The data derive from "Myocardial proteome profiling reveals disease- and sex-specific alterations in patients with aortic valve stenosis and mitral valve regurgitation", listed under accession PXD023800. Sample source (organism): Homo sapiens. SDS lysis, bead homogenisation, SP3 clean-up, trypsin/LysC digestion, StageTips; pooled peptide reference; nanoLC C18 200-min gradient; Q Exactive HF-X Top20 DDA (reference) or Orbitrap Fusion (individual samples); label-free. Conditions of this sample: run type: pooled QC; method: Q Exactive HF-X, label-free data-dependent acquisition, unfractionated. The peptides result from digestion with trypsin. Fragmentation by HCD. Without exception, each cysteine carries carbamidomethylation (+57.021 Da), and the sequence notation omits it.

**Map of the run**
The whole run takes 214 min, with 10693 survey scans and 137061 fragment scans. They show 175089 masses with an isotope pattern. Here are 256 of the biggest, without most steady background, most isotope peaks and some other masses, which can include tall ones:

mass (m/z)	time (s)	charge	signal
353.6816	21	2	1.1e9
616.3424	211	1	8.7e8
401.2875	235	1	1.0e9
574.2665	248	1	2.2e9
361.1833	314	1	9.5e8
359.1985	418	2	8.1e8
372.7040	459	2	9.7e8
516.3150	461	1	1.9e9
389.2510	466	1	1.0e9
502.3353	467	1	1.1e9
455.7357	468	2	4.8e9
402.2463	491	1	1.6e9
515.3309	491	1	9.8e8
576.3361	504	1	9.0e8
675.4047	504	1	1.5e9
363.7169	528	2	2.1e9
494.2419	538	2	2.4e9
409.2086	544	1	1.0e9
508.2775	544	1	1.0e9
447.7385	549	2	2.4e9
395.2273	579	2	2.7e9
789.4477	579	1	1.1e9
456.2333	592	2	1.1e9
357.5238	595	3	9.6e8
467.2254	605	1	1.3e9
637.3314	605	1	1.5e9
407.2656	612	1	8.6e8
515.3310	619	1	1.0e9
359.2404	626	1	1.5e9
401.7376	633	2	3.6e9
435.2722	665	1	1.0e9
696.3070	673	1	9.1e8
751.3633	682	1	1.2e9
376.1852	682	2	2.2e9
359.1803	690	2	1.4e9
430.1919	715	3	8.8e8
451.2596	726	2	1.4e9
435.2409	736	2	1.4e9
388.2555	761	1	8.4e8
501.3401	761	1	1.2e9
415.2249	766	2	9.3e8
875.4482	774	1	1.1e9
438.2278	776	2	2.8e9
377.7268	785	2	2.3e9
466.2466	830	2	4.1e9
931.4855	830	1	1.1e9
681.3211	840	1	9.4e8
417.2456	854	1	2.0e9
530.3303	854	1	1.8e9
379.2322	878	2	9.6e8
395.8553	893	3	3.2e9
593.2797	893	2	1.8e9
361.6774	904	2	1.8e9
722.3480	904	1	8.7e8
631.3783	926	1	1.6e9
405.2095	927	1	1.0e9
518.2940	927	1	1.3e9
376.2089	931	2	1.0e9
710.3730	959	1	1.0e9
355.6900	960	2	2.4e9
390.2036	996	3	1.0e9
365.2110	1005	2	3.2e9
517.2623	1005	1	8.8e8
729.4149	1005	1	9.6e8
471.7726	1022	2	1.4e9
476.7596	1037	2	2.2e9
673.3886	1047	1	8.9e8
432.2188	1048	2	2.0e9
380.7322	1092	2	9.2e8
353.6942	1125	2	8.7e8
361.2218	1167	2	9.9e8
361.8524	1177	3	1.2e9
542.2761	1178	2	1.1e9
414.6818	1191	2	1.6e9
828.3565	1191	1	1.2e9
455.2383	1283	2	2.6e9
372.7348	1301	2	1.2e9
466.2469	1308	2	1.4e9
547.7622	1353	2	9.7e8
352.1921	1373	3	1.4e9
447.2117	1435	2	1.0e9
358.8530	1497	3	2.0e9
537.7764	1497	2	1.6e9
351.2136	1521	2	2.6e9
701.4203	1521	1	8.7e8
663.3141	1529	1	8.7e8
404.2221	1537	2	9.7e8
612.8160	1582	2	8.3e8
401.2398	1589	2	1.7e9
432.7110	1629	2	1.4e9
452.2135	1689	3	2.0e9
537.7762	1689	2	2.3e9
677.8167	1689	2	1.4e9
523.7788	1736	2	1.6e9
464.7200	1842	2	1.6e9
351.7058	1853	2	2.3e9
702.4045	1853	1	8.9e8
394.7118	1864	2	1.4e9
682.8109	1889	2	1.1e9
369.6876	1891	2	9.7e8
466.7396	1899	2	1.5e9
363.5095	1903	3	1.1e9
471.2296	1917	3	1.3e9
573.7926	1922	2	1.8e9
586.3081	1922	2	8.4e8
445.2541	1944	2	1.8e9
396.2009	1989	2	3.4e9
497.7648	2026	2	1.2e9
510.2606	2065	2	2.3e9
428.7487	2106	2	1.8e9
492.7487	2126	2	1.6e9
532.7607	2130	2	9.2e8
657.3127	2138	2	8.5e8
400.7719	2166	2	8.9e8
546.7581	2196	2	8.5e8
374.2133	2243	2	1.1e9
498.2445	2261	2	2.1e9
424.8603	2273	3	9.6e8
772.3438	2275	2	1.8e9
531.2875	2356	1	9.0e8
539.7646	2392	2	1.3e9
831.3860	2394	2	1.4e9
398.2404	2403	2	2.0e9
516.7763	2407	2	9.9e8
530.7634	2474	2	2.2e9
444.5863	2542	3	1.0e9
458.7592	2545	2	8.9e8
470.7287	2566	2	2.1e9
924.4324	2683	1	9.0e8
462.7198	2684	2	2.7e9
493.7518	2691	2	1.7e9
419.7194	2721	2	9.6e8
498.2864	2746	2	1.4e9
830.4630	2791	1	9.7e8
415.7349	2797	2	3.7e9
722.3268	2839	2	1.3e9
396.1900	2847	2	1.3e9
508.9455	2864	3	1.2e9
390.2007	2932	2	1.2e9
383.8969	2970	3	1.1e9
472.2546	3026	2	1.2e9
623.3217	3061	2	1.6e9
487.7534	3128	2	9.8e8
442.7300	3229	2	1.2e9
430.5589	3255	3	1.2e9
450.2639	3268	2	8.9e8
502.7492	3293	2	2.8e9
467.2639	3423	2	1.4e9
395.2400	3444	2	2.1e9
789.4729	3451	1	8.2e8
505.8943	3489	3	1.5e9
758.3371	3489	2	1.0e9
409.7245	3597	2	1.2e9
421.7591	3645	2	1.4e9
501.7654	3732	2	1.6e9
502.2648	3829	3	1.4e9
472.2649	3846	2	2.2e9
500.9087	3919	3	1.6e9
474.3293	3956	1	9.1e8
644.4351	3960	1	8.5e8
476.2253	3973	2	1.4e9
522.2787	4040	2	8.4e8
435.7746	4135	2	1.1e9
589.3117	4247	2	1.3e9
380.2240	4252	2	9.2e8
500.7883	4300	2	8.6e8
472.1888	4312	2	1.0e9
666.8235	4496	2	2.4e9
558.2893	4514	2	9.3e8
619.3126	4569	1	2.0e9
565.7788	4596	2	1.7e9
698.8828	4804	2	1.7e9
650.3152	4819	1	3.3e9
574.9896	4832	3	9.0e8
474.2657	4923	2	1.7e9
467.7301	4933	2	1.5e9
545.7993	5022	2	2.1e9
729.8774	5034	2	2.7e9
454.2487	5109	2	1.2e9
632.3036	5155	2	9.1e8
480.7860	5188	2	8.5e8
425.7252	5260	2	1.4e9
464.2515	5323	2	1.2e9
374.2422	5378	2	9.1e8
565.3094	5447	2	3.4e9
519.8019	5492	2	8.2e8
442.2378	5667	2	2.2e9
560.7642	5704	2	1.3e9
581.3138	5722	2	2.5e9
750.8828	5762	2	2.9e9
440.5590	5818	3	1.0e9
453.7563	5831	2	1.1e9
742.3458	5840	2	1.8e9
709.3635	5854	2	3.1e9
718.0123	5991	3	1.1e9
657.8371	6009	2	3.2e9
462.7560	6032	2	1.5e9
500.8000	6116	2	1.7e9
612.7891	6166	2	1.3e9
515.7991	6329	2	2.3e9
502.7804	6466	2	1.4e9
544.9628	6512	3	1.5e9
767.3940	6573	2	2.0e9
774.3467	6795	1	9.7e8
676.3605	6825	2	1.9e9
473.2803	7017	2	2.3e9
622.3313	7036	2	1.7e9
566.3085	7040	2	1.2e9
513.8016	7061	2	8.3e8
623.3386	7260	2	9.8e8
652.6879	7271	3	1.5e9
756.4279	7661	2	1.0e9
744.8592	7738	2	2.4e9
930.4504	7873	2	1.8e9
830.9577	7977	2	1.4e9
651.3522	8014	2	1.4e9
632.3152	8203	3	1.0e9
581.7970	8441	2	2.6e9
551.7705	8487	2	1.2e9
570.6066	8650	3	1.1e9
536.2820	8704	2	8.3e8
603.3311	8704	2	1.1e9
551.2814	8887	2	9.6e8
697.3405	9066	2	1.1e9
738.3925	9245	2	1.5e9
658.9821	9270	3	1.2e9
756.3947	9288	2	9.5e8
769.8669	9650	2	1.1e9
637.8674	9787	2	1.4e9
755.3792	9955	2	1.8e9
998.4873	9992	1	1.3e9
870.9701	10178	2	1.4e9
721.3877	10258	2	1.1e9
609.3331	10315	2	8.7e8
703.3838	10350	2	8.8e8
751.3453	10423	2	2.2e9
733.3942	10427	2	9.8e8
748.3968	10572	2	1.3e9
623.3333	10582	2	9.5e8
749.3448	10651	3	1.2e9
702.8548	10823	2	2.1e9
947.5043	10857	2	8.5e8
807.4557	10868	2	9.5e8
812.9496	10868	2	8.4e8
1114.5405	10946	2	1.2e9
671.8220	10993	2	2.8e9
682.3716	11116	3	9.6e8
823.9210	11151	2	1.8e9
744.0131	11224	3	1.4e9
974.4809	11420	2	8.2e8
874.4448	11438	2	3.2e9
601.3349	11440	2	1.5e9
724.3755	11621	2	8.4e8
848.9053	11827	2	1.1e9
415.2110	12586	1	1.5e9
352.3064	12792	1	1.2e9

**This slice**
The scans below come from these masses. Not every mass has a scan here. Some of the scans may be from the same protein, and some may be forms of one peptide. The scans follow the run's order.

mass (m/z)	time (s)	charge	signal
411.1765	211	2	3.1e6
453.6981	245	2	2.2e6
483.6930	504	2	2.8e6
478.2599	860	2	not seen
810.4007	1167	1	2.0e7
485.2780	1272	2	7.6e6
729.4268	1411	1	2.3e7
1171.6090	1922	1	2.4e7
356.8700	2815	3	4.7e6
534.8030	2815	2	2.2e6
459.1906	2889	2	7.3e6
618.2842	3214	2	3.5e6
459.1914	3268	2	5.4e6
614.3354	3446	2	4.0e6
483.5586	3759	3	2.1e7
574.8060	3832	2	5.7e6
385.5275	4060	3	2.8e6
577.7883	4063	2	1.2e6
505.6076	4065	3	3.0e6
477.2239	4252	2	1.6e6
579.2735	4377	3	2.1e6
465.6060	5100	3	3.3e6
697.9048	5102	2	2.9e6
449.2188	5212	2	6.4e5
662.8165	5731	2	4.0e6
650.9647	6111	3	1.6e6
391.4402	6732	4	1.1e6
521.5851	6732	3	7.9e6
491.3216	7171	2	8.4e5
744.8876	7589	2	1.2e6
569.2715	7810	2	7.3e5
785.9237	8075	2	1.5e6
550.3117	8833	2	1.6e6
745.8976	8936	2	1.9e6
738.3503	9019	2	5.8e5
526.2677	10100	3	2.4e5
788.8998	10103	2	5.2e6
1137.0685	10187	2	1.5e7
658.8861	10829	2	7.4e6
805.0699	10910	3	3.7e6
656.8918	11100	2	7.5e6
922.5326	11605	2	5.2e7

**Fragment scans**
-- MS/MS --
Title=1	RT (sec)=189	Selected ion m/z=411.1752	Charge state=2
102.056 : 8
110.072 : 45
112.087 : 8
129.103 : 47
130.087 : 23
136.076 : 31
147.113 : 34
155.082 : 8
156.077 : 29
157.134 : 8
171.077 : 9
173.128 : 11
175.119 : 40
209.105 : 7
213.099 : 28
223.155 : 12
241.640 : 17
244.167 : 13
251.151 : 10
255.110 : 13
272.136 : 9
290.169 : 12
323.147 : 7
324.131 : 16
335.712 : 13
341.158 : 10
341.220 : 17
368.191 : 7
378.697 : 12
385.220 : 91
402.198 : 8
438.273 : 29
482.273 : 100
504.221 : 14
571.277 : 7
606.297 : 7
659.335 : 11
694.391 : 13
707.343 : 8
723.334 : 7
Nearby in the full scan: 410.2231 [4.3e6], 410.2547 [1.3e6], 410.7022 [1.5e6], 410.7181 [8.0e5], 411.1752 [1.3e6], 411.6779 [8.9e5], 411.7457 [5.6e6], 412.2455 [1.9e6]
Proposed peptides:
* ESTYQGH (prob. 98%)
From: Cytochrome c oxidase subunit 3 (MT-CO3, P00414)
Labelled peaks:
- 102.056: a1
- 110.072: imm(H)
- 136.076: imm(Y)
- 156.077: y1
- 213.099: y2
- 323.147: y3-H2O
- 324.131: y3-NH3
- 341.158: y3
- 504.221: y4

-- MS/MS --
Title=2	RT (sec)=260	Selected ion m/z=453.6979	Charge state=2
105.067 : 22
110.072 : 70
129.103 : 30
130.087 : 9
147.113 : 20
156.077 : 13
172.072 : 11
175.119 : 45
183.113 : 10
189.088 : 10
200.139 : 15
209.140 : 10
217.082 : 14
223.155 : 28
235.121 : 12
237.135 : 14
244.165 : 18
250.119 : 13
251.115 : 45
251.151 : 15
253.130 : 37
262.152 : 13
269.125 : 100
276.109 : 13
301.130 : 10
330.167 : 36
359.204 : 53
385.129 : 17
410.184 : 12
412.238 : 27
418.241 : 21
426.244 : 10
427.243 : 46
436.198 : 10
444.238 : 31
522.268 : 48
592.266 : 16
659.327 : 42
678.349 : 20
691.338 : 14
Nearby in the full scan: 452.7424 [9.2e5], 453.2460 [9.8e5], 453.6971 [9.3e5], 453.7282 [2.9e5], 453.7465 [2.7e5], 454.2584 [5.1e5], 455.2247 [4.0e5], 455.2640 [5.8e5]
Proposed peptides:
* SCHYPSR (prob. 99%)
From: Heat shock protein beta-8 (HSPB8, Q9UJY1)
Labelled peaks:
- 110.072: imm(H)
- 175.119: y1
- 262.152: y2
- 330.167: y5++
- 359.204: y3
- 385.129: b3
- 410.184: y6++
- 522.268: y4
- 659.327: y5

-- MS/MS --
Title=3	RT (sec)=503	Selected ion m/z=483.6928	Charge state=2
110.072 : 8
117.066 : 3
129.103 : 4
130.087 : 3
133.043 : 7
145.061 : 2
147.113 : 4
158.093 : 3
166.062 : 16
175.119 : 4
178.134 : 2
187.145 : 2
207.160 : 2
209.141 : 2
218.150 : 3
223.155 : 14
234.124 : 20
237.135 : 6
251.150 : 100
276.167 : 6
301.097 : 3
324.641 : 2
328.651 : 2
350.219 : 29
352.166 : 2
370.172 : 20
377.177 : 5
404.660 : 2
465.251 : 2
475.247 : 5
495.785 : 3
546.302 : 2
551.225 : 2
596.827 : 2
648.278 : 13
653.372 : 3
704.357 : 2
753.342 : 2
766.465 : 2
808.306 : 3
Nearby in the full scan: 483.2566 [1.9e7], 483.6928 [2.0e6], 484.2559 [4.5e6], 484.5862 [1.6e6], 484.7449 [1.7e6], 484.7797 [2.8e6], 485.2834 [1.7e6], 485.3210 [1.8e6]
Proposed peptides:
* GTCPCDTR (prob. 90%)
From: Voltage-dependent calcium channel subunit alpha-2/delta-1 (CACNA2D1, P54289)
Labelled peaks:
- 133.043: imm(C(cam))
- 158.093: y1-NH3
- 175.119: y1
- 276.167: y2
- 301.097: b3-H2O
- 324.641: y5++
- 404.660: y6++
- 551.225: y4
- 648.278: y5
- 808.306: y6

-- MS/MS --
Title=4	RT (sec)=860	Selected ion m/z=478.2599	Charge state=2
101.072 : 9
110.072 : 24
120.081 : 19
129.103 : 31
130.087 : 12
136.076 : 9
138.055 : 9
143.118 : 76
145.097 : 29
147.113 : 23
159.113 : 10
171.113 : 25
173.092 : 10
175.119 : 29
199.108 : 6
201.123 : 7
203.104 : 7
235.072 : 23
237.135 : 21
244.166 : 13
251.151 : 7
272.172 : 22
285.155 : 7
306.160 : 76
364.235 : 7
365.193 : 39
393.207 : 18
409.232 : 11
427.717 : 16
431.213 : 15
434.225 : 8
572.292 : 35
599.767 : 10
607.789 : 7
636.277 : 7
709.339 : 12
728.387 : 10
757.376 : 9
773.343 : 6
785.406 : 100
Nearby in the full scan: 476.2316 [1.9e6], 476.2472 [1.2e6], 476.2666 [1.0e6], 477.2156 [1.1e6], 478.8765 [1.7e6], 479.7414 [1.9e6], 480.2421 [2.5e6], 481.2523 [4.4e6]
Proposed peptides:
* AVGGVYHPR (prob. 99%)
From: Glutathione S-transferase 3, mitochondrial (MGST3, O14880)
Labelled peaks:
- 110.072: imm(H)
- 136.076: imm(Y)
- 143.118: a2
- 171.113: b2
- 175.119: y1
- 272.172: y2
- 285.155: b4
- 393.207: y7++
- 409.232: y3
- 434.225: y8-NH3++
- 572.292: y4
- 728.387: y6
- 785.406: y7

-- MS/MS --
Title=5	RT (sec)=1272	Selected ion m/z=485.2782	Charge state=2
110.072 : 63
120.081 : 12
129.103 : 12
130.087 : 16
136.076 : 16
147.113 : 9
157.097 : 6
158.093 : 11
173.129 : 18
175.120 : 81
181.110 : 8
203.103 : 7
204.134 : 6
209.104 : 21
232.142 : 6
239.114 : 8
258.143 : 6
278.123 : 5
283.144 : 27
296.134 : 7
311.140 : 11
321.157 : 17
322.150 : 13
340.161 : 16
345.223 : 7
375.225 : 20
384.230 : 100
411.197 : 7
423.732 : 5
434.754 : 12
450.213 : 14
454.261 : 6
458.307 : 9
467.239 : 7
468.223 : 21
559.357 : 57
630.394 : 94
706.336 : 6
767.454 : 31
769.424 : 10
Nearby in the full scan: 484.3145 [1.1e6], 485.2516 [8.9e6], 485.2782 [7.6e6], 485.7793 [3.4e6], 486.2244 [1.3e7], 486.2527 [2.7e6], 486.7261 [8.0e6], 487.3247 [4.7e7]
Proposed peptides:
* TTHATLLGR (prob. 99%)
From: Glycogen [starch] synthase, muscle (GYS1, P13807) (or a close relative)
Labelled peaks:
- 110.072: imm(H)
- 158.093: y1-NH3
- 175.120: y1
- 181.110: internal-HA-CO
- 203.103: b2
- 209.104: internal-HA
- 232.142: y2
- 239.114: internal-TH
- 322.150: b3-H2O
- 340.161: b3
- 345.223: y3
- 375.225: y7-H2O++
- 384.230: y7++
- 411.197: b4
- 434.754: y8++
- 458.307: y4
- 559.357: y5
- 630.394: y6
- 767.454: y7

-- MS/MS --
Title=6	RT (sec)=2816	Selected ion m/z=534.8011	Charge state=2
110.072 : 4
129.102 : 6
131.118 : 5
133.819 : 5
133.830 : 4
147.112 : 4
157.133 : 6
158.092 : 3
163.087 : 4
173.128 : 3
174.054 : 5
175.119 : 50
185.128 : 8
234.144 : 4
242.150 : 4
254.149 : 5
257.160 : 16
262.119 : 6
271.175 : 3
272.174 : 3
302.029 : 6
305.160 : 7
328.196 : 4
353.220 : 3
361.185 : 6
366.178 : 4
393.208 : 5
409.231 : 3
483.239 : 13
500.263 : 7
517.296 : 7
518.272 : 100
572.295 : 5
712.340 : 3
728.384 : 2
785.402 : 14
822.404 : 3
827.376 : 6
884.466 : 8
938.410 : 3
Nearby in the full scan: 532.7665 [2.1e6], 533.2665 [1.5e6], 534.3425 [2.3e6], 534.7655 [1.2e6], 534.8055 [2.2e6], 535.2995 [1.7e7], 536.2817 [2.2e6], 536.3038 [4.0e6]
Relative to scan 4, the neutral mass is about 113.08 Da heavier. Recurring here: scan 4's y1, y2, y3, y4, y6, y7 and y7++.
Proposed peptides:
* LAVGGVYHPR (prob. 99%)
From: Glutathione S-transferase 3, mitochondrial (MGST3, O14880)
Labelled peaks:
- 110.072: imm(H)
- 157.133: a2
- 158.092: y1-NH3
- 175.119: y1
- 185.128: b2
- 272.174: y2
- 393.208: y7++
- 409.231: y3
- 572.295: y4
- 728.384: y6
- 785.402: y7
- 884.466: y8

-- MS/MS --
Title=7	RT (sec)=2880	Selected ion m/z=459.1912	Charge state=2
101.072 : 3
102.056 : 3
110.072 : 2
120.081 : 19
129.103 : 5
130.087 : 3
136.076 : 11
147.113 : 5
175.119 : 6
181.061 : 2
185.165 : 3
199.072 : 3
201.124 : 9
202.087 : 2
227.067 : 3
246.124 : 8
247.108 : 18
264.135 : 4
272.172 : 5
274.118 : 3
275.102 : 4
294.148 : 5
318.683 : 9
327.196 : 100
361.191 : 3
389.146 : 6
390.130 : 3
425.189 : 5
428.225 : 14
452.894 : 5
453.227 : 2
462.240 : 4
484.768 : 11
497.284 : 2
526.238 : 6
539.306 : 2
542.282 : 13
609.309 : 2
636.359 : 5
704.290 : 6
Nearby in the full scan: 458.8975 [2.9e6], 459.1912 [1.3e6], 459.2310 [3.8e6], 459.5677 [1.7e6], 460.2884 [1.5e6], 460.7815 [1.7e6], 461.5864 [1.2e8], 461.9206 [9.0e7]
Proposed peptides:
* EDFTMM(ox)K (prob. 85%)
From: Glycogen [starch] synthase, muscle (GYS1, P13807)
Labelled peaks:
- 102.056: a1
- 120.081: imm(F)
- 129.103: y1-H2O
- 130.087: y1-NH3
- 147.113: y1
- 227.067: b2-H2O
- 294.148: y2
- 361.191: y3-CH4SO
- 425.189: y3
- 462.240: y4-CH4SO
- 526.238: y4
- 609.309: y5-CH4SO

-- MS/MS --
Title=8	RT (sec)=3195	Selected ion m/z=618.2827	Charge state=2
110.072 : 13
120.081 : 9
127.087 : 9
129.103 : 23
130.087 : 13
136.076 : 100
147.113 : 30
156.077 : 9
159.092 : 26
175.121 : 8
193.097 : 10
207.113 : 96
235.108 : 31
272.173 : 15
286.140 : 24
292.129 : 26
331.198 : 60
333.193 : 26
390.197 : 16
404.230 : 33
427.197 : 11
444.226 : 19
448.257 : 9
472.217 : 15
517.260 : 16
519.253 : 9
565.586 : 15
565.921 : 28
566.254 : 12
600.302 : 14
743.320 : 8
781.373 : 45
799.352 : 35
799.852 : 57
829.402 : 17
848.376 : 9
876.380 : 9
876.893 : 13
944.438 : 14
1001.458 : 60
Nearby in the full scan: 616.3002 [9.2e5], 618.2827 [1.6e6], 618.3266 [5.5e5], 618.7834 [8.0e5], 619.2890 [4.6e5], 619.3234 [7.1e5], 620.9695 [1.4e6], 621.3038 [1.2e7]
Proposed peptides:
* AYGYYTGEPSK (prob. 99%)
From: Glutathione S-transferase 3, mitochondrial (MGST3, O14880)
Labelled peaks:
- 129.103: y1-H2O
- 130.087: y1-NH3
- 136.076: imm(Y)
- 147.113: y1
- 207.113: a2
- 235.108: b2
- 292.129: b3
- 331.198: y3
- 517.260: y5
- 600.302: y6-H2O
- 781.373: y7
- 944.438: y8
- 1001.458: y9

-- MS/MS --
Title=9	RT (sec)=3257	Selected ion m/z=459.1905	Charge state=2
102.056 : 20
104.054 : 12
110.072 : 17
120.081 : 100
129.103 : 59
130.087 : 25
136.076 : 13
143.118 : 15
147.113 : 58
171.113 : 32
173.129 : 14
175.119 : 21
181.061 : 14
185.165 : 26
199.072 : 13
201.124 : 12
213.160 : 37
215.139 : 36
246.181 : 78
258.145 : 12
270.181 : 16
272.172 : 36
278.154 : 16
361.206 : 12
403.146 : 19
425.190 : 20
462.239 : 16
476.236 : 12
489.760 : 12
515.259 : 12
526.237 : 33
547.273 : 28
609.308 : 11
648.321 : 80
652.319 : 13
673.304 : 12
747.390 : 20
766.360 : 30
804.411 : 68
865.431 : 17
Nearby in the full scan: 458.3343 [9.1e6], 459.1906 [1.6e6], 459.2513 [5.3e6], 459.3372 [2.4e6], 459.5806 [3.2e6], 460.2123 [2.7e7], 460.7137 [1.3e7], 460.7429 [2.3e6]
The same precursor as scan 7, but 6 min later. A modification may sit on another residue here, which would move the fragments between the two sites. Shared peaks include scan 7's y1, y3 and y4.
Proposed peptides:
* EDFTM(ox)MK (prob. 95%)
From: Glycogen [starch] synthase, muscle (GYS1, P13807)
Labelled peaks:
- 102.056: a1
- 104.054: imm(M)
- 120.081: imm(F)
- 129.103: y1-H2O
- 130.087: y1-NH3
- 147.113: y1
- 278.154: y2
- 425.190: y3
- 462.239: y4-CH4SO
- 526.237: y4
- 609.308: y5-CH4SO
- 673.304: y5

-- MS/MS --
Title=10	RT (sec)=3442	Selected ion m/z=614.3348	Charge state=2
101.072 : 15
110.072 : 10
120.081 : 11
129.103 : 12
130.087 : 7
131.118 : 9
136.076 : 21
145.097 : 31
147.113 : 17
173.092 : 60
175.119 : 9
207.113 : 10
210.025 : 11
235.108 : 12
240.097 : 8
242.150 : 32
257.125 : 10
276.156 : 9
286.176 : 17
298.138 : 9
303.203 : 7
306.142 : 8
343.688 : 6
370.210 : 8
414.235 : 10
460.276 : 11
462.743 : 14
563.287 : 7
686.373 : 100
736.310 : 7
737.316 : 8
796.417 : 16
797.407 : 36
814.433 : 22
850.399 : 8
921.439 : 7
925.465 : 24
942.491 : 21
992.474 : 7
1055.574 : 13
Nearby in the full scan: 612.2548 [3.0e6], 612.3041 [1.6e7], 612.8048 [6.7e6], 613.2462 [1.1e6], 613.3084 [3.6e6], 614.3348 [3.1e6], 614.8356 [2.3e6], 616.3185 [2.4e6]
Proposed peptides:
* TALQQPEAIEK (prob. 99%)
From: Dual specificity calcium/calmodulin-dependent 3',5'-cyclic nucleotide phosphodiesterase 1C (PDE1C, Q14123)
Labelled peaks:
- 101.072: imm(Q)
- 129.103: y1-H2O
- 130.087: y1-NH3
- 145.097: a2
- 147.113: y1
- 173.092: b2
- 242.150: internal-LQ
- 257.125: internal-QQ
- 276.156: y2
- 286.176: b3
- 298.138: internal-PEA
- 343.688: y6++
- 370.210: internal-LQQ
- 414.235: b4
- 460.276: y4
- 462.743: y8-H2O++
- 686.373: y6
- 796.417: y7-H2O
- 797.407: y7-NH3
- 814.433: y7
- 925.465: y8-NH3
- 942.491: y8
- 1055.574: y9

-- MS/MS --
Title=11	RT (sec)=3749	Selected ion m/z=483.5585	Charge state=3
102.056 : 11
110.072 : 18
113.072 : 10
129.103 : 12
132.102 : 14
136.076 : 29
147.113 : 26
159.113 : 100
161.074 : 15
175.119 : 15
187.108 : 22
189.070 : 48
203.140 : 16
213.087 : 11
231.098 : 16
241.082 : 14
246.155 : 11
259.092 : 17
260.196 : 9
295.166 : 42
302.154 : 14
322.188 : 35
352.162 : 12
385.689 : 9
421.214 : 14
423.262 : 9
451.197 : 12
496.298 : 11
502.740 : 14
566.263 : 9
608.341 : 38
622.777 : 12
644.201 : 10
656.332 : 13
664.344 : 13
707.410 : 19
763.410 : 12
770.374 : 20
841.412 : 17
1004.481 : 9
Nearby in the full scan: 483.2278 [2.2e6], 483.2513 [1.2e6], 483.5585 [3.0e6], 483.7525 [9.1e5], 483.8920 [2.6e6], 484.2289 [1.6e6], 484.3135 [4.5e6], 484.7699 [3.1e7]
Proposed peptides: no confident match

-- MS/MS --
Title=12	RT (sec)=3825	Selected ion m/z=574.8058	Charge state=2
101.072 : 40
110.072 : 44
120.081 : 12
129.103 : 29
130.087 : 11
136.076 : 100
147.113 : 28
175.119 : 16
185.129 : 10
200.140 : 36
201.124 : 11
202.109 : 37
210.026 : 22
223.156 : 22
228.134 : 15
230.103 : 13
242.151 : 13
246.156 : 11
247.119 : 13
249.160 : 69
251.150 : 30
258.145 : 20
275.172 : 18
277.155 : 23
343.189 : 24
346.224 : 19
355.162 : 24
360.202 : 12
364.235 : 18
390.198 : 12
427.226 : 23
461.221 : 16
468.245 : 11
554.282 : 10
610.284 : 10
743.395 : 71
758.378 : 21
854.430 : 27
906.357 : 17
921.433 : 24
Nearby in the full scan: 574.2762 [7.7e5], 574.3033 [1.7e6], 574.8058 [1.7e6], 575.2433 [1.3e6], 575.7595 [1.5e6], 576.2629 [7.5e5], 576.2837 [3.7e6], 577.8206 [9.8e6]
Proposed peptides:
* YLQPEQIEK selected as M+1 (prob. 55%)
From: Dual specificity calcium/calmodulin-dependent 3',5'-cyclic nucleotide phosphodiesterase 1C (PDE1C, Q14123), if the peptide is right
Labelled peaks:
- 101.072: imm(Q)
- 129.103: y1-H2O
- 130.087: y1-NH3
- 136.076: imm(Y)
- 147.113: y1
- 249.160: a2
- 258.145: y2-H2O
- 277.155: b2
- 355.162: internal-QPE
- 427.226: y7-H2O++
- 468.245: internal-LQPE
- 743.395: y6
- 854.430: b7-H2O

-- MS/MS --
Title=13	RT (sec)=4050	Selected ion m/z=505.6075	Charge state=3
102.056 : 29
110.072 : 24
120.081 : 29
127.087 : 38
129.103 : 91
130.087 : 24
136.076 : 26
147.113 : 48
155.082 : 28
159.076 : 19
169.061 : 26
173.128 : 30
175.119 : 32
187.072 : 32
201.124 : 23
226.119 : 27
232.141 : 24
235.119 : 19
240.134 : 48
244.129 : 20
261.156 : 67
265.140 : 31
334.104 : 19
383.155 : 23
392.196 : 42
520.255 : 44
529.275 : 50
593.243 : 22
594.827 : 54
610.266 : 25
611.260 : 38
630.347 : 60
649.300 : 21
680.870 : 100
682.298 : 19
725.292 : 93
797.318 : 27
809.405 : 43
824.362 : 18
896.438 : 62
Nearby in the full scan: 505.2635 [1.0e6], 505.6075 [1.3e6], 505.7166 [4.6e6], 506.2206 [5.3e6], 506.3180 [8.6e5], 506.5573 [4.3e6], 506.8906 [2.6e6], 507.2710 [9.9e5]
Proposed peptides:
* GPTATAR(me2)FGVPAEGR (prob. 35%)
From: Heat shock protein beta-8 (HSPB8, Q9UJY1), if the peptide is right
Labelled peaks:
- 102.056: imm(E)
- 120.081: imm(F)
- 127.087: a2
- 155.082: b2
- 175.119: y1
- 226.119: internal-ATA-H2O
- 232.141: y2
- 244.129: internal-ATA
- 265.140: y5++
- 529.275: y5
- 594.827: y11++
- 630.347: y12++
- 680.870: y13++

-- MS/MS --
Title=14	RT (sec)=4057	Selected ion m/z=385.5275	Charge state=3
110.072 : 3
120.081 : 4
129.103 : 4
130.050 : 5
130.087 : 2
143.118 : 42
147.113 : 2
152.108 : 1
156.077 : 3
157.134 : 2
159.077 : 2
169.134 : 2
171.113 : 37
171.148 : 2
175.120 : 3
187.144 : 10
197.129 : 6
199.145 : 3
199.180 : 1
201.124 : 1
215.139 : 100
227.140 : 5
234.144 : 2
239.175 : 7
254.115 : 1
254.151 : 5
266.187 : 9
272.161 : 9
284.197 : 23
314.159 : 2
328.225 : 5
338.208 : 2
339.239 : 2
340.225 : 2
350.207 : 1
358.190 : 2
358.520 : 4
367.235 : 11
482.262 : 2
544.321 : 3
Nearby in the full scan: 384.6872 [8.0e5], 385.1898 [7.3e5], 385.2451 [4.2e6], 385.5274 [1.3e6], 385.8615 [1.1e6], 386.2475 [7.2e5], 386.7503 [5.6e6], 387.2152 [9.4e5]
Proposed peptides:
* QLM(ox)FHFTSK (prob. 90%)
From: Cytochrome c oxidase subunit 3 (MT-CO3, P00414)
Labelled peaks:
- 110.072: imm(H)
- 120.081: imm(F)
- 129.103: y1-H2O
- 130.087: y1-NH3
- 147.113: y1
- 234.144: y2
- 482.262: y4

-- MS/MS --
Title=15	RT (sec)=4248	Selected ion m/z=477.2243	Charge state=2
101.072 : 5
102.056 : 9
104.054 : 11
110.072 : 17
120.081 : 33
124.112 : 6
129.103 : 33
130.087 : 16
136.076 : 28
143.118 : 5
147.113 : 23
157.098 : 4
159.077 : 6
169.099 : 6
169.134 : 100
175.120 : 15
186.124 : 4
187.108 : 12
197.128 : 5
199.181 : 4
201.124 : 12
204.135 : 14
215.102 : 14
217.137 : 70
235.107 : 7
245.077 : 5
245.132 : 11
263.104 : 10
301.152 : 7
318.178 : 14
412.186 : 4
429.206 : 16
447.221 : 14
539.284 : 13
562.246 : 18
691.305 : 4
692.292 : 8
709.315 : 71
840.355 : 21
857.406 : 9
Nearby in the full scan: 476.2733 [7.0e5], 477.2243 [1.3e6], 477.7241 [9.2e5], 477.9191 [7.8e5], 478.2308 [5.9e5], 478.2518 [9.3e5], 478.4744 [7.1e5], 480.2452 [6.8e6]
Proposed peptides:
* LMFDENGK (prob. 99%)
From: Translation initiation factor IF-2, mitochondrial (MTIF2, P46199)
Labelled peaks:
- 102.056: imm(E)
- 104.054: imm(M)
- 120.081: imm(F)
- 129.103: y1-H2O
- 130.087: y1-NH3
- 147.113: y1
- 186.124: y2-H2O
- 187.108: y2-NH3
- 204.135: y2
- 217.137: a2
- 235.107: internal-FD-CO
- 245.077: internal-DE
- 245.132: b2
- 263.104: internal-FD
- 301.152: y3-NH3
- 318.178: y3
- 429.206: y4-H2O
- 447.221: y4
- 562.246: y5
- 691.305: y6-H2O
- 692.292: y6-NH3
- 709.315: y6
- 840.355: y7

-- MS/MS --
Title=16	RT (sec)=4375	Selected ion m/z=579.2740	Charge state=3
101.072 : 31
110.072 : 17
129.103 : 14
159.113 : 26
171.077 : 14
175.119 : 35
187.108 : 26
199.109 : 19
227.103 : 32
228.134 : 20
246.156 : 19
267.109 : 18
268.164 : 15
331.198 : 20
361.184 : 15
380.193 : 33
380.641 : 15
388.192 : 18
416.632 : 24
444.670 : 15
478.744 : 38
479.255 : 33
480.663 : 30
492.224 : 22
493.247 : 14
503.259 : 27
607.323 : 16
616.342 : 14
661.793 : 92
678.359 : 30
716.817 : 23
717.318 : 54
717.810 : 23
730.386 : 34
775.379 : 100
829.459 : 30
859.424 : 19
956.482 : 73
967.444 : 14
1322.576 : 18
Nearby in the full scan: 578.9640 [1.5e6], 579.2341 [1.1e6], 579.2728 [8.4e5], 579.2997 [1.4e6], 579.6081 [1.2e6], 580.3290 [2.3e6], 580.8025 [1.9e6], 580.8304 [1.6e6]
Proposed peptides:
* VSVQPEESYSHW(kyn)QR (prob. 40%)
From: Sulfite oxidase, mitochondrial (SUOX, P51687), if the peptide is right
Labelled peaks:
- 101.072: imm(Q)
- 110.072: imm(H)
- 159.113: a2
- 175.119: y1
- 187.108: b2
- 268.164: b3-H2O
- 493.247: y3
- 661.793: y10++
- 716.817: y11-H2O++
- 717.318: b12++
- 967.444: y7
- 1322.576: y10

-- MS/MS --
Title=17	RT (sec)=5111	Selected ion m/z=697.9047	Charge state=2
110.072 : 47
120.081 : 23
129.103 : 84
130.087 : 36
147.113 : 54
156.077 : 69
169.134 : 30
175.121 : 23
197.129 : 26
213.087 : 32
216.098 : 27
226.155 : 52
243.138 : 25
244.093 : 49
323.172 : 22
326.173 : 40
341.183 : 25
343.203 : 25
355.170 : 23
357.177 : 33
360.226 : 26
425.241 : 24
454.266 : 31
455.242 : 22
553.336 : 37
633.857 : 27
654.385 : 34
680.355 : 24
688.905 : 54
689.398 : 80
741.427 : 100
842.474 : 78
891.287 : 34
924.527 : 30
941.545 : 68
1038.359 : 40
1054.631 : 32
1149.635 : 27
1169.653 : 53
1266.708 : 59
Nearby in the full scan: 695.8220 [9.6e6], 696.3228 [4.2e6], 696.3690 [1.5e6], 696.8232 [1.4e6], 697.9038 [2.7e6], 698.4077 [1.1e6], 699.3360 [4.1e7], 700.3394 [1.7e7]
Proposed peptides:
* KPDIVTPNGLNVK (prob. 99%)
From: Glycogen [starch] synthase, muscle (GYS1, P13807)
Labelled peaks:
- 129.103: y1-H2O
- 130.087: y1-NH3
- 147.113: y1
- 213.087: internal-PD
- 226.155: b2
- 323.172: b3-H2O
- 326.173: internal-PDI
- 341.183: b3
- 360.226: y3
- 425.241: internal-PDIV
- 454.266: b4
- 553.336: b5
- 633.857: y12++
- 654.385: b6
- 688.905: p-H2O++
- 689.398: p-NH3++
- 741.427: y7
- 842.474: y8
- 941.545: y9
- 1054.631: y10
- 1149.635: b11
- 1169.653: y11
- 1266.708: y12

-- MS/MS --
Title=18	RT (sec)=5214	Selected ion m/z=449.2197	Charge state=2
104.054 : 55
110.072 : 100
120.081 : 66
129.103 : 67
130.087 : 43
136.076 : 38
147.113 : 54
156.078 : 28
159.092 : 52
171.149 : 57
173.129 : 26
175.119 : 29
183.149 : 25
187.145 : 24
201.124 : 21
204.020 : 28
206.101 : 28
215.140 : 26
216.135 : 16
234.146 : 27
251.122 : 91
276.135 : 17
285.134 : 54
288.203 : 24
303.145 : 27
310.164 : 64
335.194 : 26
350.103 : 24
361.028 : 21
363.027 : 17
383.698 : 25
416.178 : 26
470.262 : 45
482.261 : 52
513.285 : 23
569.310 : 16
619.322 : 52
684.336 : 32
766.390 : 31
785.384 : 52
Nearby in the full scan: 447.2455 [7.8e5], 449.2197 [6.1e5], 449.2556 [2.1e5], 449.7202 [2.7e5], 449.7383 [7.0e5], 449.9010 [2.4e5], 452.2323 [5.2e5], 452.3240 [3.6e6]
Relative to scan 14, the neutral mass is about 257.14 Da lighter. The peaks in common include that scan's y1, y2 and y4.
Proposed peptides:
* MFHFTSK (prob. 99%)
From: Cytochrome c oxidase subunit 3 (MT-CO3, P00414)
Labelled peaks:
- 104.054: imm(M)
- 110.072: imm(H)
- 120.081: imm(F)
- 129.103: y1-H2O
- 130.087: y1-NH3
- 147.113: y1
- 216.135: y2-H2O
- 234.146: y2
- 251.122: a2
- 285.134: internal-FH
- 310.164: y5++
- 335.194: y3
- 383.698: y6++
- 416.178: b3
- 482.261: y4
- 619.322: y5
- 766.390: y6

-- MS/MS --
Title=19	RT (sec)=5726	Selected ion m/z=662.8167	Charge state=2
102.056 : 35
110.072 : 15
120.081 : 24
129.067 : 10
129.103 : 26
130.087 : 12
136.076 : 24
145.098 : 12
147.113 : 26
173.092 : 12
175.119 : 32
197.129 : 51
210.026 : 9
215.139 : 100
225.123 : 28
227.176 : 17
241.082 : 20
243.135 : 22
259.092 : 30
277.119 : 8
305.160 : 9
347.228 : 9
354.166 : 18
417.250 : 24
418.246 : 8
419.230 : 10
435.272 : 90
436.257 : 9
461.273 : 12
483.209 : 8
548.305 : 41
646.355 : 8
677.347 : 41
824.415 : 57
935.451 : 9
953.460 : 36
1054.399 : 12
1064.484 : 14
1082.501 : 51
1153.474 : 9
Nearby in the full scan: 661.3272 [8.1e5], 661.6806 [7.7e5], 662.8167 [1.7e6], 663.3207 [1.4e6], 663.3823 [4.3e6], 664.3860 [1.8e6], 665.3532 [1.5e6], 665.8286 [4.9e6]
Proposed peptides:
* EIEEFESNSLK (prob. 99%)
From: Dual specificity calcium/calmodulin-dependent 3',5'-cyclic nucleotide phosphodiesterase 1C (PDE1C, Q14123)
Labelled peaks:
- 102.056: a1
- 120.081: imm(F)
- 129.103: y1-H2O
- 130.087: y1-NH3
- 147.113: y1
- 215.139: a2
- 225.123: b2-H2O
- 241.082: internal-EE-H2O
- 243.135: b2
- 259.092: internal-EE
- 277.119: internal-EF
- 347.228: y3
- 354.166: b3-H2O
- 461.273: y4
- 483.209: b4-H2O
- 548.305: y5
- 677.347: y6
- 824.415: y7
- 935.451: y8-H2O
- 953.460: y8
- 1064.484: y9-H2O
- 1082.501: y9

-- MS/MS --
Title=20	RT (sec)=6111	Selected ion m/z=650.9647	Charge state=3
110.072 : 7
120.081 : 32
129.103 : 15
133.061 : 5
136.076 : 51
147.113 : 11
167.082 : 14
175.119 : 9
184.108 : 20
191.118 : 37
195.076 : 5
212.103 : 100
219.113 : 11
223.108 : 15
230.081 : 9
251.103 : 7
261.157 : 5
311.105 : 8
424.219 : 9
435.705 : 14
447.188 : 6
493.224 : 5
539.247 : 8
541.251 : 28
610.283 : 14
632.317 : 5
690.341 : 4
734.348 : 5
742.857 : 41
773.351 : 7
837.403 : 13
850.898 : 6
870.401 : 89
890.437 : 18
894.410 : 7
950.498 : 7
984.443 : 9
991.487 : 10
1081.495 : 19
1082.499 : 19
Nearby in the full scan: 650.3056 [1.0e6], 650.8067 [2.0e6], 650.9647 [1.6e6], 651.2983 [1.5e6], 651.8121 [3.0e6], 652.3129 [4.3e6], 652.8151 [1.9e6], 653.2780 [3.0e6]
Proposed peptides:
* YSTDPENGHIFNCIQR (prob. 90%)
From: Glutathione S-transferase 3, mitochondrial (MGST3, O14880)
Labelled peaks:
- 110.072: imm(H)
- 120.081: imm(F)
- 136.076: imm(Y)
- 175.119: y1
- 223.108: a2
- 251.103: b2
- 690.341: y5
- 734.348: y12-NH3++
- 742.857: y12++
- 837.403: y6
- 850.898: y14++
- 894.410: y15++
- 950.498: y7

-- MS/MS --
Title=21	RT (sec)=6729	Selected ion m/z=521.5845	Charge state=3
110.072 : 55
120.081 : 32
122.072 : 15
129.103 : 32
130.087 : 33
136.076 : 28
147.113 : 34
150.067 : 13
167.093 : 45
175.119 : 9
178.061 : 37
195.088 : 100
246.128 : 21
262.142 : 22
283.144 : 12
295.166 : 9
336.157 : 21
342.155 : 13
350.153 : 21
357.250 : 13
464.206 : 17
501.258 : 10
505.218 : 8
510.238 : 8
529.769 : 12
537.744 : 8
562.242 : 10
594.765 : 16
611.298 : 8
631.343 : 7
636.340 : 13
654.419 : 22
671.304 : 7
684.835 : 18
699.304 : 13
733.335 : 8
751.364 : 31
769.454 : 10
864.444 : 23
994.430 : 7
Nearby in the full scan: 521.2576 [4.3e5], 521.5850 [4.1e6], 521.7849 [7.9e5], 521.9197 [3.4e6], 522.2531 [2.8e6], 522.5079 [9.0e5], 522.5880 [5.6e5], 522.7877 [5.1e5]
Proposed peptides:
* GHFYGHLDFNLDK (prob. 99%)
From: Glycogen [starch] synthase, muscle (GYS1, P13807)
Labelled peaks:
- 110.072: imm(H)
- 120.081: imm(F)
- 129.103: y1-H2O
- 130.087: y1-NH3
- 136.076: imm(Y)
- 147.113: y1
- 167.093: a2
- 195.088: b2
- 262.142: y2
- 342.155: b3
- 350.153: b6++
- 464.206: b8++
- 501.258: y8++
- 505.218: b4
- 529.769: y9++
- 537.744: b9++
- 562.242: b5
- 594.765: b10++
- 611.298: y10++
- 636.340: y5
- 671.304: a6
- 684.835: y11++
- 699.304: b6
- 751.364: y6
- 864.444: y7

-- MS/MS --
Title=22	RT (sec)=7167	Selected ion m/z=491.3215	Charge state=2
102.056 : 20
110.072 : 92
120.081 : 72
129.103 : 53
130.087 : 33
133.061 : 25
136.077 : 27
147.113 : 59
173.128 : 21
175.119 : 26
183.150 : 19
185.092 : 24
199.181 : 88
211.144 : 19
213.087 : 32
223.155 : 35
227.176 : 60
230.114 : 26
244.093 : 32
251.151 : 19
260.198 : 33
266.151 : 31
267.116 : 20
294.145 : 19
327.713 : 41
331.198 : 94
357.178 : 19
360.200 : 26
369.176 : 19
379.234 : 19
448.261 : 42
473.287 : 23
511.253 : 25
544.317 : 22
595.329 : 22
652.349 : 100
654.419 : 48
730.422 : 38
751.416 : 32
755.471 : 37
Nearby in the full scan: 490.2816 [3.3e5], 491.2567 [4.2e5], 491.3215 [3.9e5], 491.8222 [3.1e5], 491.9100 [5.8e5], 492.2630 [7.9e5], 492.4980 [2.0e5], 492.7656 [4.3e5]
Proposed peptides:
* LLTPIIPSK (prob. 98%)
From: Cardiac-enriched FHL2-interacting protein (CEFIP, Q711Q0)
Labelled peaks:
- 129.103: y1-H2O
- 130.087: y1-NH3
- 147.113: y1
- 199.181: a2
- 227.176: b2
- 327.713: y6++
- 331.198: y3
- 654.419: y6
- 755.471: y7

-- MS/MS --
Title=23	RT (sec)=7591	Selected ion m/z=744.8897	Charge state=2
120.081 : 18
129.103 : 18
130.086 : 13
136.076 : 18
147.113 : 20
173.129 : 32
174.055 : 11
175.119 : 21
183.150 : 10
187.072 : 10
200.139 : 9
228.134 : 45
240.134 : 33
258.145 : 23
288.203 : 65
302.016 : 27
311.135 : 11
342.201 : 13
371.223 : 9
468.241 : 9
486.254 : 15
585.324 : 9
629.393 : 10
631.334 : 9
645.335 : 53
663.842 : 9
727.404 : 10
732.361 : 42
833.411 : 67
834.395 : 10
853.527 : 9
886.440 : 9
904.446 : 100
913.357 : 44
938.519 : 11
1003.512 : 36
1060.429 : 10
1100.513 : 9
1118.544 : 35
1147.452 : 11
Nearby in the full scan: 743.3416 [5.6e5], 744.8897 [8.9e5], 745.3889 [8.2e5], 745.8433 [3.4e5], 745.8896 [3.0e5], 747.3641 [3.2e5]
Proposed peptides:
* GSLLDVATSPAGTSGR (prob. 99%)
From: Cardiac-enriched FHL2-interacting protein (CEFIP, Q711Q0)
Labelled peaks:
- 175.119: y1
- 240.134: b3-H2O
- 258.145: b3
- 342.201: internal-LLD
- 371.223: b4
- 468.241: b5-H2O
- 486.254: b5
- 585.324: b6
- 645.335: y7
- 732.361: y8
- 833.411: y9
- 886.440: y10-H2O
- 904.446: y10
- 1003.512: y11
- 1118.544: y12

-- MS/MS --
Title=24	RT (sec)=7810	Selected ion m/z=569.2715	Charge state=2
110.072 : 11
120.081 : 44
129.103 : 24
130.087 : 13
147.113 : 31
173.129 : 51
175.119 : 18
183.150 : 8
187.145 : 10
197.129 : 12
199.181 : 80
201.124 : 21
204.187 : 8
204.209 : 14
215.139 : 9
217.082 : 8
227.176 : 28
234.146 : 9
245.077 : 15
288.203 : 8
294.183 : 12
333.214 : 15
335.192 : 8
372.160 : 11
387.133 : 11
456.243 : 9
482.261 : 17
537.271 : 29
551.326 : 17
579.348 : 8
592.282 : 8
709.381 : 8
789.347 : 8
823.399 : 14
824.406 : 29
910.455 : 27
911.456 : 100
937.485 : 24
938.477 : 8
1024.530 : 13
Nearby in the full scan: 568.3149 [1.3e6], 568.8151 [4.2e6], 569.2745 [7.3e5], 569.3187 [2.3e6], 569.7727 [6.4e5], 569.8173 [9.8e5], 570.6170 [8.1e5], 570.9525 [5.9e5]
Compared with scan 14, this peptide measures about 17.03 Da lighter. Recurring here: that scan's y1, y2 and y4.
Proposed peptides:
* (pyro)-QLM(ox)FHFTSK (prob. 90%)
From: Cytochrome c oxidase subunit 3 (MT-CO3, P00414)
Labelled peaks:
- 110.072: imm(H)
- 120.081: imm(F)
- 129.103: y1-H2O
- 130.087: y1-NH3
- 147.113: y1
- 197.129: a2
- 234.146: y2
- 335.192: y3
- 372.160: b3
- 482.261: y4

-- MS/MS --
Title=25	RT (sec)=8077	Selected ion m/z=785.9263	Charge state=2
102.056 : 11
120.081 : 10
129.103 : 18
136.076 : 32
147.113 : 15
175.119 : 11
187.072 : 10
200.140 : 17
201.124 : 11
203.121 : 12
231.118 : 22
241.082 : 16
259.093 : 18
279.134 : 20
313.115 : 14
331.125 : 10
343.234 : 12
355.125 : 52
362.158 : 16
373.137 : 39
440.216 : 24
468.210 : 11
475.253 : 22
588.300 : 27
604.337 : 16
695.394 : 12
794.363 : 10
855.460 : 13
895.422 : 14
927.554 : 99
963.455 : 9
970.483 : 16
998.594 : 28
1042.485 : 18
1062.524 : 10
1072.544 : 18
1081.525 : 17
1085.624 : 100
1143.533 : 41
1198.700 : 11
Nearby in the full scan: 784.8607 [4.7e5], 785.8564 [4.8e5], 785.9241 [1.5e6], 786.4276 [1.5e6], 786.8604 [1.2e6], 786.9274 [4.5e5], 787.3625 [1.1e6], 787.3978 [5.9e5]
Proposed peptides:
* EENISAPLISSSPVK (prob. 90%)
From: FERM domain-containing protein 3 (FRMD3, A2A2Y4)
Labelled peaks:
- 102.056: a1
- 129.103: y1-H2O
- 147.113: y1
- 201.124: internal-IS
- 241.082: b2-H2O
- 259.093: b2
- 343.234: y3
- 355.125: b3-H2O
- 373.137: b3
- 468.210: b4-H2O
- 604.337: y6
- 927.554: y9
- 998.594: y10
- 1085.624: y11
- 1198.700: y12

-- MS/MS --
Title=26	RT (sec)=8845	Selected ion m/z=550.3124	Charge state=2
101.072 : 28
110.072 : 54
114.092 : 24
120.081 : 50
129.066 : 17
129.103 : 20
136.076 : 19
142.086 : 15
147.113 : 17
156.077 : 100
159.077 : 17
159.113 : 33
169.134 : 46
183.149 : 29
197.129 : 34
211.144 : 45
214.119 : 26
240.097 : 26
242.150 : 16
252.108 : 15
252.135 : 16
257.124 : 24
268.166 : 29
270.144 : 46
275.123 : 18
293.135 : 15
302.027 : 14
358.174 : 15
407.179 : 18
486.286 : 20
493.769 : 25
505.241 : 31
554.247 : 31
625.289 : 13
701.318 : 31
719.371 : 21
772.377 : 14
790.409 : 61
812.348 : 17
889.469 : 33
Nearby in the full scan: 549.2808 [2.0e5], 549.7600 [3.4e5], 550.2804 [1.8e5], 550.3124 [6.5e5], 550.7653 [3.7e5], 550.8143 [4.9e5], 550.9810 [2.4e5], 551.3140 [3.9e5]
Proposed peptides:
* LPVATIFTTH (prob. 99%)
From: Glycogen [starch] synthase, muscle (GYS1, P13807)
Labelled peaks:
- 110.072: imm(H)
- 120.081: imm(F)
- 156.077: y1
- 169.134: internal-PV-CO
- 183.149: a2
- 197.129: internal-PV
- 211.144: b2
- 257.124: y2
- 268.166: internal-PVA
- 358.174: y3
- 493.769: y9++
- 505.241: y4
- 719.371: y6
- 790.409: y7
- 889.469: y8

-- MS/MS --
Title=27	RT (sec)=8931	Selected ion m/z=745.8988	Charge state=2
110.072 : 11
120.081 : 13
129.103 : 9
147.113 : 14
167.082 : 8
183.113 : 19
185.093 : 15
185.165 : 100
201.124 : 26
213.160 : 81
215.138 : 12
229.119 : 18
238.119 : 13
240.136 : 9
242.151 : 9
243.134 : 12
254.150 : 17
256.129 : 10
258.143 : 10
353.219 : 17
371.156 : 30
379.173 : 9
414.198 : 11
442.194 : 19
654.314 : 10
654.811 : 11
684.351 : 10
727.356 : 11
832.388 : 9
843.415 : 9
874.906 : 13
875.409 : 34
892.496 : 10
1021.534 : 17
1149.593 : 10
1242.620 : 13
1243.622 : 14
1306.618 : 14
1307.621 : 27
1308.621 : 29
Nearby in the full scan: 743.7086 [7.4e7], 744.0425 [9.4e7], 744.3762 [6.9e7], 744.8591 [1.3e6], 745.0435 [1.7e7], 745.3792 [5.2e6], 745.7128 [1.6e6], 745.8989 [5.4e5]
Proposed peptides:
* EVIQEW(kyn)NLTNIK (prob. 35%)
From: Talin-1 (TLN1, Q9Y490), if the peptide is right
Labelled peaks:
- 129.103: y1-H2O
- 147.113: y1
- 201.124: a2
- 229.119: b2
- 892.496: y7
- 1021.534: y8
- 1149.593: y9

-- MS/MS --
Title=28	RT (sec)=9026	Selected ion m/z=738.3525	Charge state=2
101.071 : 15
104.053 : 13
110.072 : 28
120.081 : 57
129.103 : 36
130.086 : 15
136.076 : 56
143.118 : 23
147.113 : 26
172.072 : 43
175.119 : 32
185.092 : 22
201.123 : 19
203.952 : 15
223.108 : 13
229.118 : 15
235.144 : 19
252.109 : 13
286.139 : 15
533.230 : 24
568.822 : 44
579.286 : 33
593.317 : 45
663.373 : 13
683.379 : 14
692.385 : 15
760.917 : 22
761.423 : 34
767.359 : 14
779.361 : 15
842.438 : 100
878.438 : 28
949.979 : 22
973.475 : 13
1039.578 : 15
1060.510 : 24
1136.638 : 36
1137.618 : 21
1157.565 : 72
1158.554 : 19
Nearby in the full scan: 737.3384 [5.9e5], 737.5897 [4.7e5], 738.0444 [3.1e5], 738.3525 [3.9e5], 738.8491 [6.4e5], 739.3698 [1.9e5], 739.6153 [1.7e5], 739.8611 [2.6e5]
Proposed peptides:
* GNFPSMPLVGEGDR (prob. 99%)
From: Cardiac-enriched FHL2-interacting protein (CEFIP, Q711Q0)
Labelled peaks:
- 104.053: imm(M)
- 120.081: imm(F)
- 172.072: b2
- 175.119: y1
- 286.139: internal-VGE
- 533.230: y5
- 579.286: y11++
- 842.438: y8
- 973.475: y9
- 1060.510: y10
- 1157.565: y11

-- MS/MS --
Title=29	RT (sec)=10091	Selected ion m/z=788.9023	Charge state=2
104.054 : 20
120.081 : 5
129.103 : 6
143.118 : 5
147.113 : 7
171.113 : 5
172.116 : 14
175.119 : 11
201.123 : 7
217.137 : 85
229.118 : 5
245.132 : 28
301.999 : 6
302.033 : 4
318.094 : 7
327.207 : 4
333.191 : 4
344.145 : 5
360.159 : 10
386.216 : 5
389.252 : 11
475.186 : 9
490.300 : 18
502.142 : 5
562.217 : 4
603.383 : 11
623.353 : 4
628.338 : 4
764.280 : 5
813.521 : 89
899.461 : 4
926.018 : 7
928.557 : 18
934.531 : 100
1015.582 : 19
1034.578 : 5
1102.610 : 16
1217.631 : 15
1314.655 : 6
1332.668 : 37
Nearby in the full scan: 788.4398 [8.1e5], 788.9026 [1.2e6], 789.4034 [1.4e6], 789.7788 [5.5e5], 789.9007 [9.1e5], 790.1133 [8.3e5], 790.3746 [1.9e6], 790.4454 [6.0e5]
Proposed peptides:
* MLDDSSDPILTTIR (prob. 99%)
From: Glycogen [starch] synthase, muscle (GYS1, P13807)
Labelled peaks:
- 104.054: imm(M)
- 175.119: y1
- 201.123: internal-LD-CO
- 217.137: a2
- 229.118: internal-LD
- 245.132: b2
- 318.094: internal-DDS
- 344.145: internal-LDD
- 360.159: b3
- 389.252: y3
- 475.186: b4
- 490.300: y4
- 562.217: b5
- 603.383: y5
- 764.280: b7
- 813.521: y7
- 928.557: y8
- 1015.582: y9
- 1102.610: y10
- 1217.631: y11
- 1314.655: y12-H2O
- 1332.668: y12

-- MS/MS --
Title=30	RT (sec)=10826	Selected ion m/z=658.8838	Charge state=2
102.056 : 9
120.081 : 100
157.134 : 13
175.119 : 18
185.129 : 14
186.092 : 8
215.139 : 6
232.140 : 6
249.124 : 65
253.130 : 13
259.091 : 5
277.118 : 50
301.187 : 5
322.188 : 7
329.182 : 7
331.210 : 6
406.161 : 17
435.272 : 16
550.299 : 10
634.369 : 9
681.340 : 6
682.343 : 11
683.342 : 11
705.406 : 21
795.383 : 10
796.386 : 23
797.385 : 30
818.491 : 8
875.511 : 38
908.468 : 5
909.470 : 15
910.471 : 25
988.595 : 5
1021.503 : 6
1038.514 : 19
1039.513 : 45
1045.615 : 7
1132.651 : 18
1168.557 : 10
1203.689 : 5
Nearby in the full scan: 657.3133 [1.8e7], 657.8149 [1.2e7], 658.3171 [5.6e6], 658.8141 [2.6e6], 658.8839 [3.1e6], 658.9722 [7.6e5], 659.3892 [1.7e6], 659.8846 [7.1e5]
Proposed peptides:
* IASGLGLAW(kyn)IVGR (prob. 90%)
From: Glutathione S-transferase 3, mitochondrial (MGST3, O14880)
Labelled peaks:
- 157.134: a2
- 175.119: y1
- 185.129: b2
- 232.140: y2
- 301.187: a4
- 329.182: b4
- 331.210: y3
- 634.369: y5
- 705.406: y6
- 818.491: y7
- 875.511: y8
- 988.595: y9
- 1045.615: y10
- 1132.651: y11
- 1203.689: y12

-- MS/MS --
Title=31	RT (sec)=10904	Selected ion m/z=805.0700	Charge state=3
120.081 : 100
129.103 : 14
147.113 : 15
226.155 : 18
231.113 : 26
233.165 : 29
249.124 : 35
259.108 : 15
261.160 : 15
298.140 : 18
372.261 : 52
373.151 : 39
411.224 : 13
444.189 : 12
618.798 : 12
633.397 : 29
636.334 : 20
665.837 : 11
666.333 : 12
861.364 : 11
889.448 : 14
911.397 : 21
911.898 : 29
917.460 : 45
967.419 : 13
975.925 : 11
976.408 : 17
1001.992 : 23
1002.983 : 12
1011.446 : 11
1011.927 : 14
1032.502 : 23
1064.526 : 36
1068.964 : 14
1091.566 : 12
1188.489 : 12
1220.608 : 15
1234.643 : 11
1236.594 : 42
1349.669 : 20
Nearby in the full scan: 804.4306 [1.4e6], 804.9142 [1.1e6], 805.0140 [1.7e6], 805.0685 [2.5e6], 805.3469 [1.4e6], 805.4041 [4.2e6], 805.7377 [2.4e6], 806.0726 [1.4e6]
Proposed peptides:
* IPEAPAGPPSDFGLFLSDDDPKK (prob. 90%)
From: Talin-1 (TLN1, Q9Y490)
Labelled peaks:
- 120.081: imm(F)
- 129.103: y1-H2O
- 147.113: y1
- 226.155: internal-PK
- 233.165: internal-LF-CO
- 261.160: internal-LF
- 298.140: internal-PEA
- 372.261: y3
- 411.224: b4
- 636.334: b7
- 1001.992: y19++
- 1032.502: b11
- 1064.526: y9
- 1234.643: y11
- 1236.594: b13
- 1349.669: b14

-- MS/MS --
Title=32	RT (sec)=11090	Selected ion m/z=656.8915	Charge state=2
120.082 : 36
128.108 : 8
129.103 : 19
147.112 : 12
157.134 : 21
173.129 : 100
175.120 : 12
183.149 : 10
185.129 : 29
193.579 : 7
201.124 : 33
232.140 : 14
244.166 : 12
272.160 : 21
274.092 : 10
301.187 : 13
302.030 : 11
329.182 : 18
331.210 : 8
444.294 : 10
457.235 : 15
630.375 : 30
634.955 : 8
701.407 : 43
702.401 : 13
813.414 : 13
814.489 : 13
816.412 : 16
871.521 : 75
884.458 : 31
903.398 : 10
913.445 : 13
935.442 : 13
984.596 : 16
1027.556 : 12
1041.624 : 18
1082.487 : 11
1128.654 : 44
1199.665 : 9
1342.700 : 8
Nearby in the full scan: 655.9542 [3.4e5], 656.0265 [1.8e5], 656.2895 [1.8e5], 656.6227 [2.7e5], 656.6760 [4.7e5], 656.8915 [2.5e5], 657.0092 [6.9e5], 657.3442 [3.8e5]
Relative to scan 30, this peptide measures about 3.98 Da lighter. Shared peaks include that scan's b2, b4, y1, y2 and y3. Moved by the same mass: scan 30's y5 to 630.375, y6 to 701.407, y7 to 814.489, y8 to 871.521, y9 to 984.596.
Proposed peptides:
* IASGLGLAWIVGR (prob. 99%)
From: Glutathione S-transferase 3, mitochondrial (MGST3, O14880)
Labelled peaks:
- 157.134: a2
- 175.120: y1
- 185.129: b2
- 232.140: y2
- 244.166: a3
- 272.160: b3
- 301.187: a4
- 329.182: b4
- 331.210: y3
- 444.294: y4
- 630.375: y5
- 701.407: y6
- 814.489: y7
- 871.521: y8
- 984.596: y9
- 1041.624: y10
- 1128.654: y11

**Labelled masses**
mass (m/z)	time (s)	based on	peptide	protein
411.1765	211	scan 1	ESTYQGH	MT-CO3
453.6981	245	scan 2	SCHYPSR	HSPB8
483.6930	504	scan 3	GTCPCDTR	CACNA2D1
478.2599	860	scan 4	AVGGVYHPR	MGST3
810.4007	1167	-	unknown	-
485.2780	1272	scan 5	TTHATLLGR	GYS1 (or a close relative)
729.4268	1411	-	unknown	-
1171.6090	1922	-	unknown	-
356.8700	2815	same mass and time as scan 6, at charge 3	LAVGGVYHPR	MGST3
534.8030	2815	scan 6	LAVGGVYHPR	MGST3
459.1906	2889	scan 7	EDFTMM(ox)K	GYS1
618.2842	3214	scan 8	AYGYYTGEPSK	MGST3
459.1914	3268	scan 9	EDFTM(ox)MK	GYS1
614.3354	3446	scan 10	TALQQPEAIEK	PDE1C
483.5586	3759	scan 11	unknown	-
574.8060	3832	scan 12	YLQPEQIEK selected as M+1 (uncertain)	PDE1C, if the peptide is right
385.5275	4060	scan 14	QLM(ox)FHFTSK	MT-CO3
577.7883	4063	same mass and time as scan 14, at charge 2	QLM(ox)FHFTSK	MT-CO3
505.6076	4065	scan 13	GPTATAR(me2)FGVPAEGR (only a guess)	HSPB8, if the peptide is right
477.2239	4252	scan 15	LMFDENGK	MTIF2
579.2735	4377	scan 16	VSVQPEESYSHW(kyn)QR (only a guess)	SUOX, if the peptide is right
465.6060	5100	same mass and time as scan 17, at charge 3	KPDIVTPNGLNVK	GYS1
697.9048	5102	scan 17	KPDIVTPNGLNVK	GYS1
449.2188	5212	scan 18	MFHFTSK	MT-CO3
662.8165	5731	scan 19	EIEEFESNSLK	PDE1C
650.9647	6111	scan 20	YSTDPENGHIFNCIQR	MGST3
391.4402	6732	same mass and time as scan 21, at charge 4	GHFYGHLDFNLDK	GYS1
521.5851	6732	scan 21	GHFYGHLDFNLDK	GYS1
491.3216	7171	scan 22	LLTPIIPSK	CEFIP
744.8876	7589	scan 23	GSLLDVATSPAGTSGR	CEFIP
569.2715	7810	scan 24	(pyro)-QLM(ox)FHFTSK	MT-CO3
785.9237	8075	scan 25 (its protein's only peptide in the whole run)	EENISAPLISSSPVK	FRMD3 (rests on one peptide)
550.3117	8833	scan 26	LPVATIFTTH	GYS1
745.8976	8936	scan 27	EVIQEW(kyn)NLTNIK (only a guess)	TLN1, if the peptide is right
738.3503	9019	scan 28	GNFPSMPLVGEGDR	CEFIP
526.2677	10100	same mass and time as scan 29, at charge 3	MLDDSSDPILTTIR	GYS1
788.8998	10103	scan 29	MLDDSSDPILTTIR	GYS1
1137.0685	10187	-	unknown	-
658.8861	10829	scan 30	IASGLGLAW(kyn)IVGR	MGST3
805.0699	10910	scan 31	IPEAPAGPPSDFGLFLSDDDPKK	TLN1
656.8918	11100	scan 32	IASGLGLAWIVGR	MGST3
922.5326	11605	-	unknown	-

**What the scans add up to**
- Scans 1, 14, 18 and 24: 3 peptides of Cytochrome c oxidase subunit 3 (MT-CO3, P00414). These scans cover residues 64-70 and 222-230 of its 261 residues.
- Scans 4, 6, 8, 20, 30 and 32: 5 peptides of Glutathione S-transferase 3, mitochondrial (MGST3, O14880). These scans cover residues 44-59, 75-97 and 101-111 of its 152 residues.
- Scans 5, 7, 9, 17, 21, 26 and 29: 6 peptides of Glycogen [starch] synthase, muscle (GYS1, P13807). These scans cover residues 196-211, 273-285, 310-322, 423-429 and 448-461 of its 737 residues. 1 of the peptides could also come from a close relative.
- Scans 10 and 19: 2 peptides of Dual specificity calcium/calmodulin-dependent 3',5'-cyclic nucleotide phosphodiesterase 1C (PDE1C, Q14123). These scans cover residues 7-17 and 354-364 of its 709 residues. Scan 12 may belong here too.
- Scans 22, 23 and 28: 3 peptides of Cardiac-enriched FHL2-interacting protein (CEFIP, Q711Q0). These scans cover residues 446-454, 956-969 and 1141-1156 of its 1435 residues.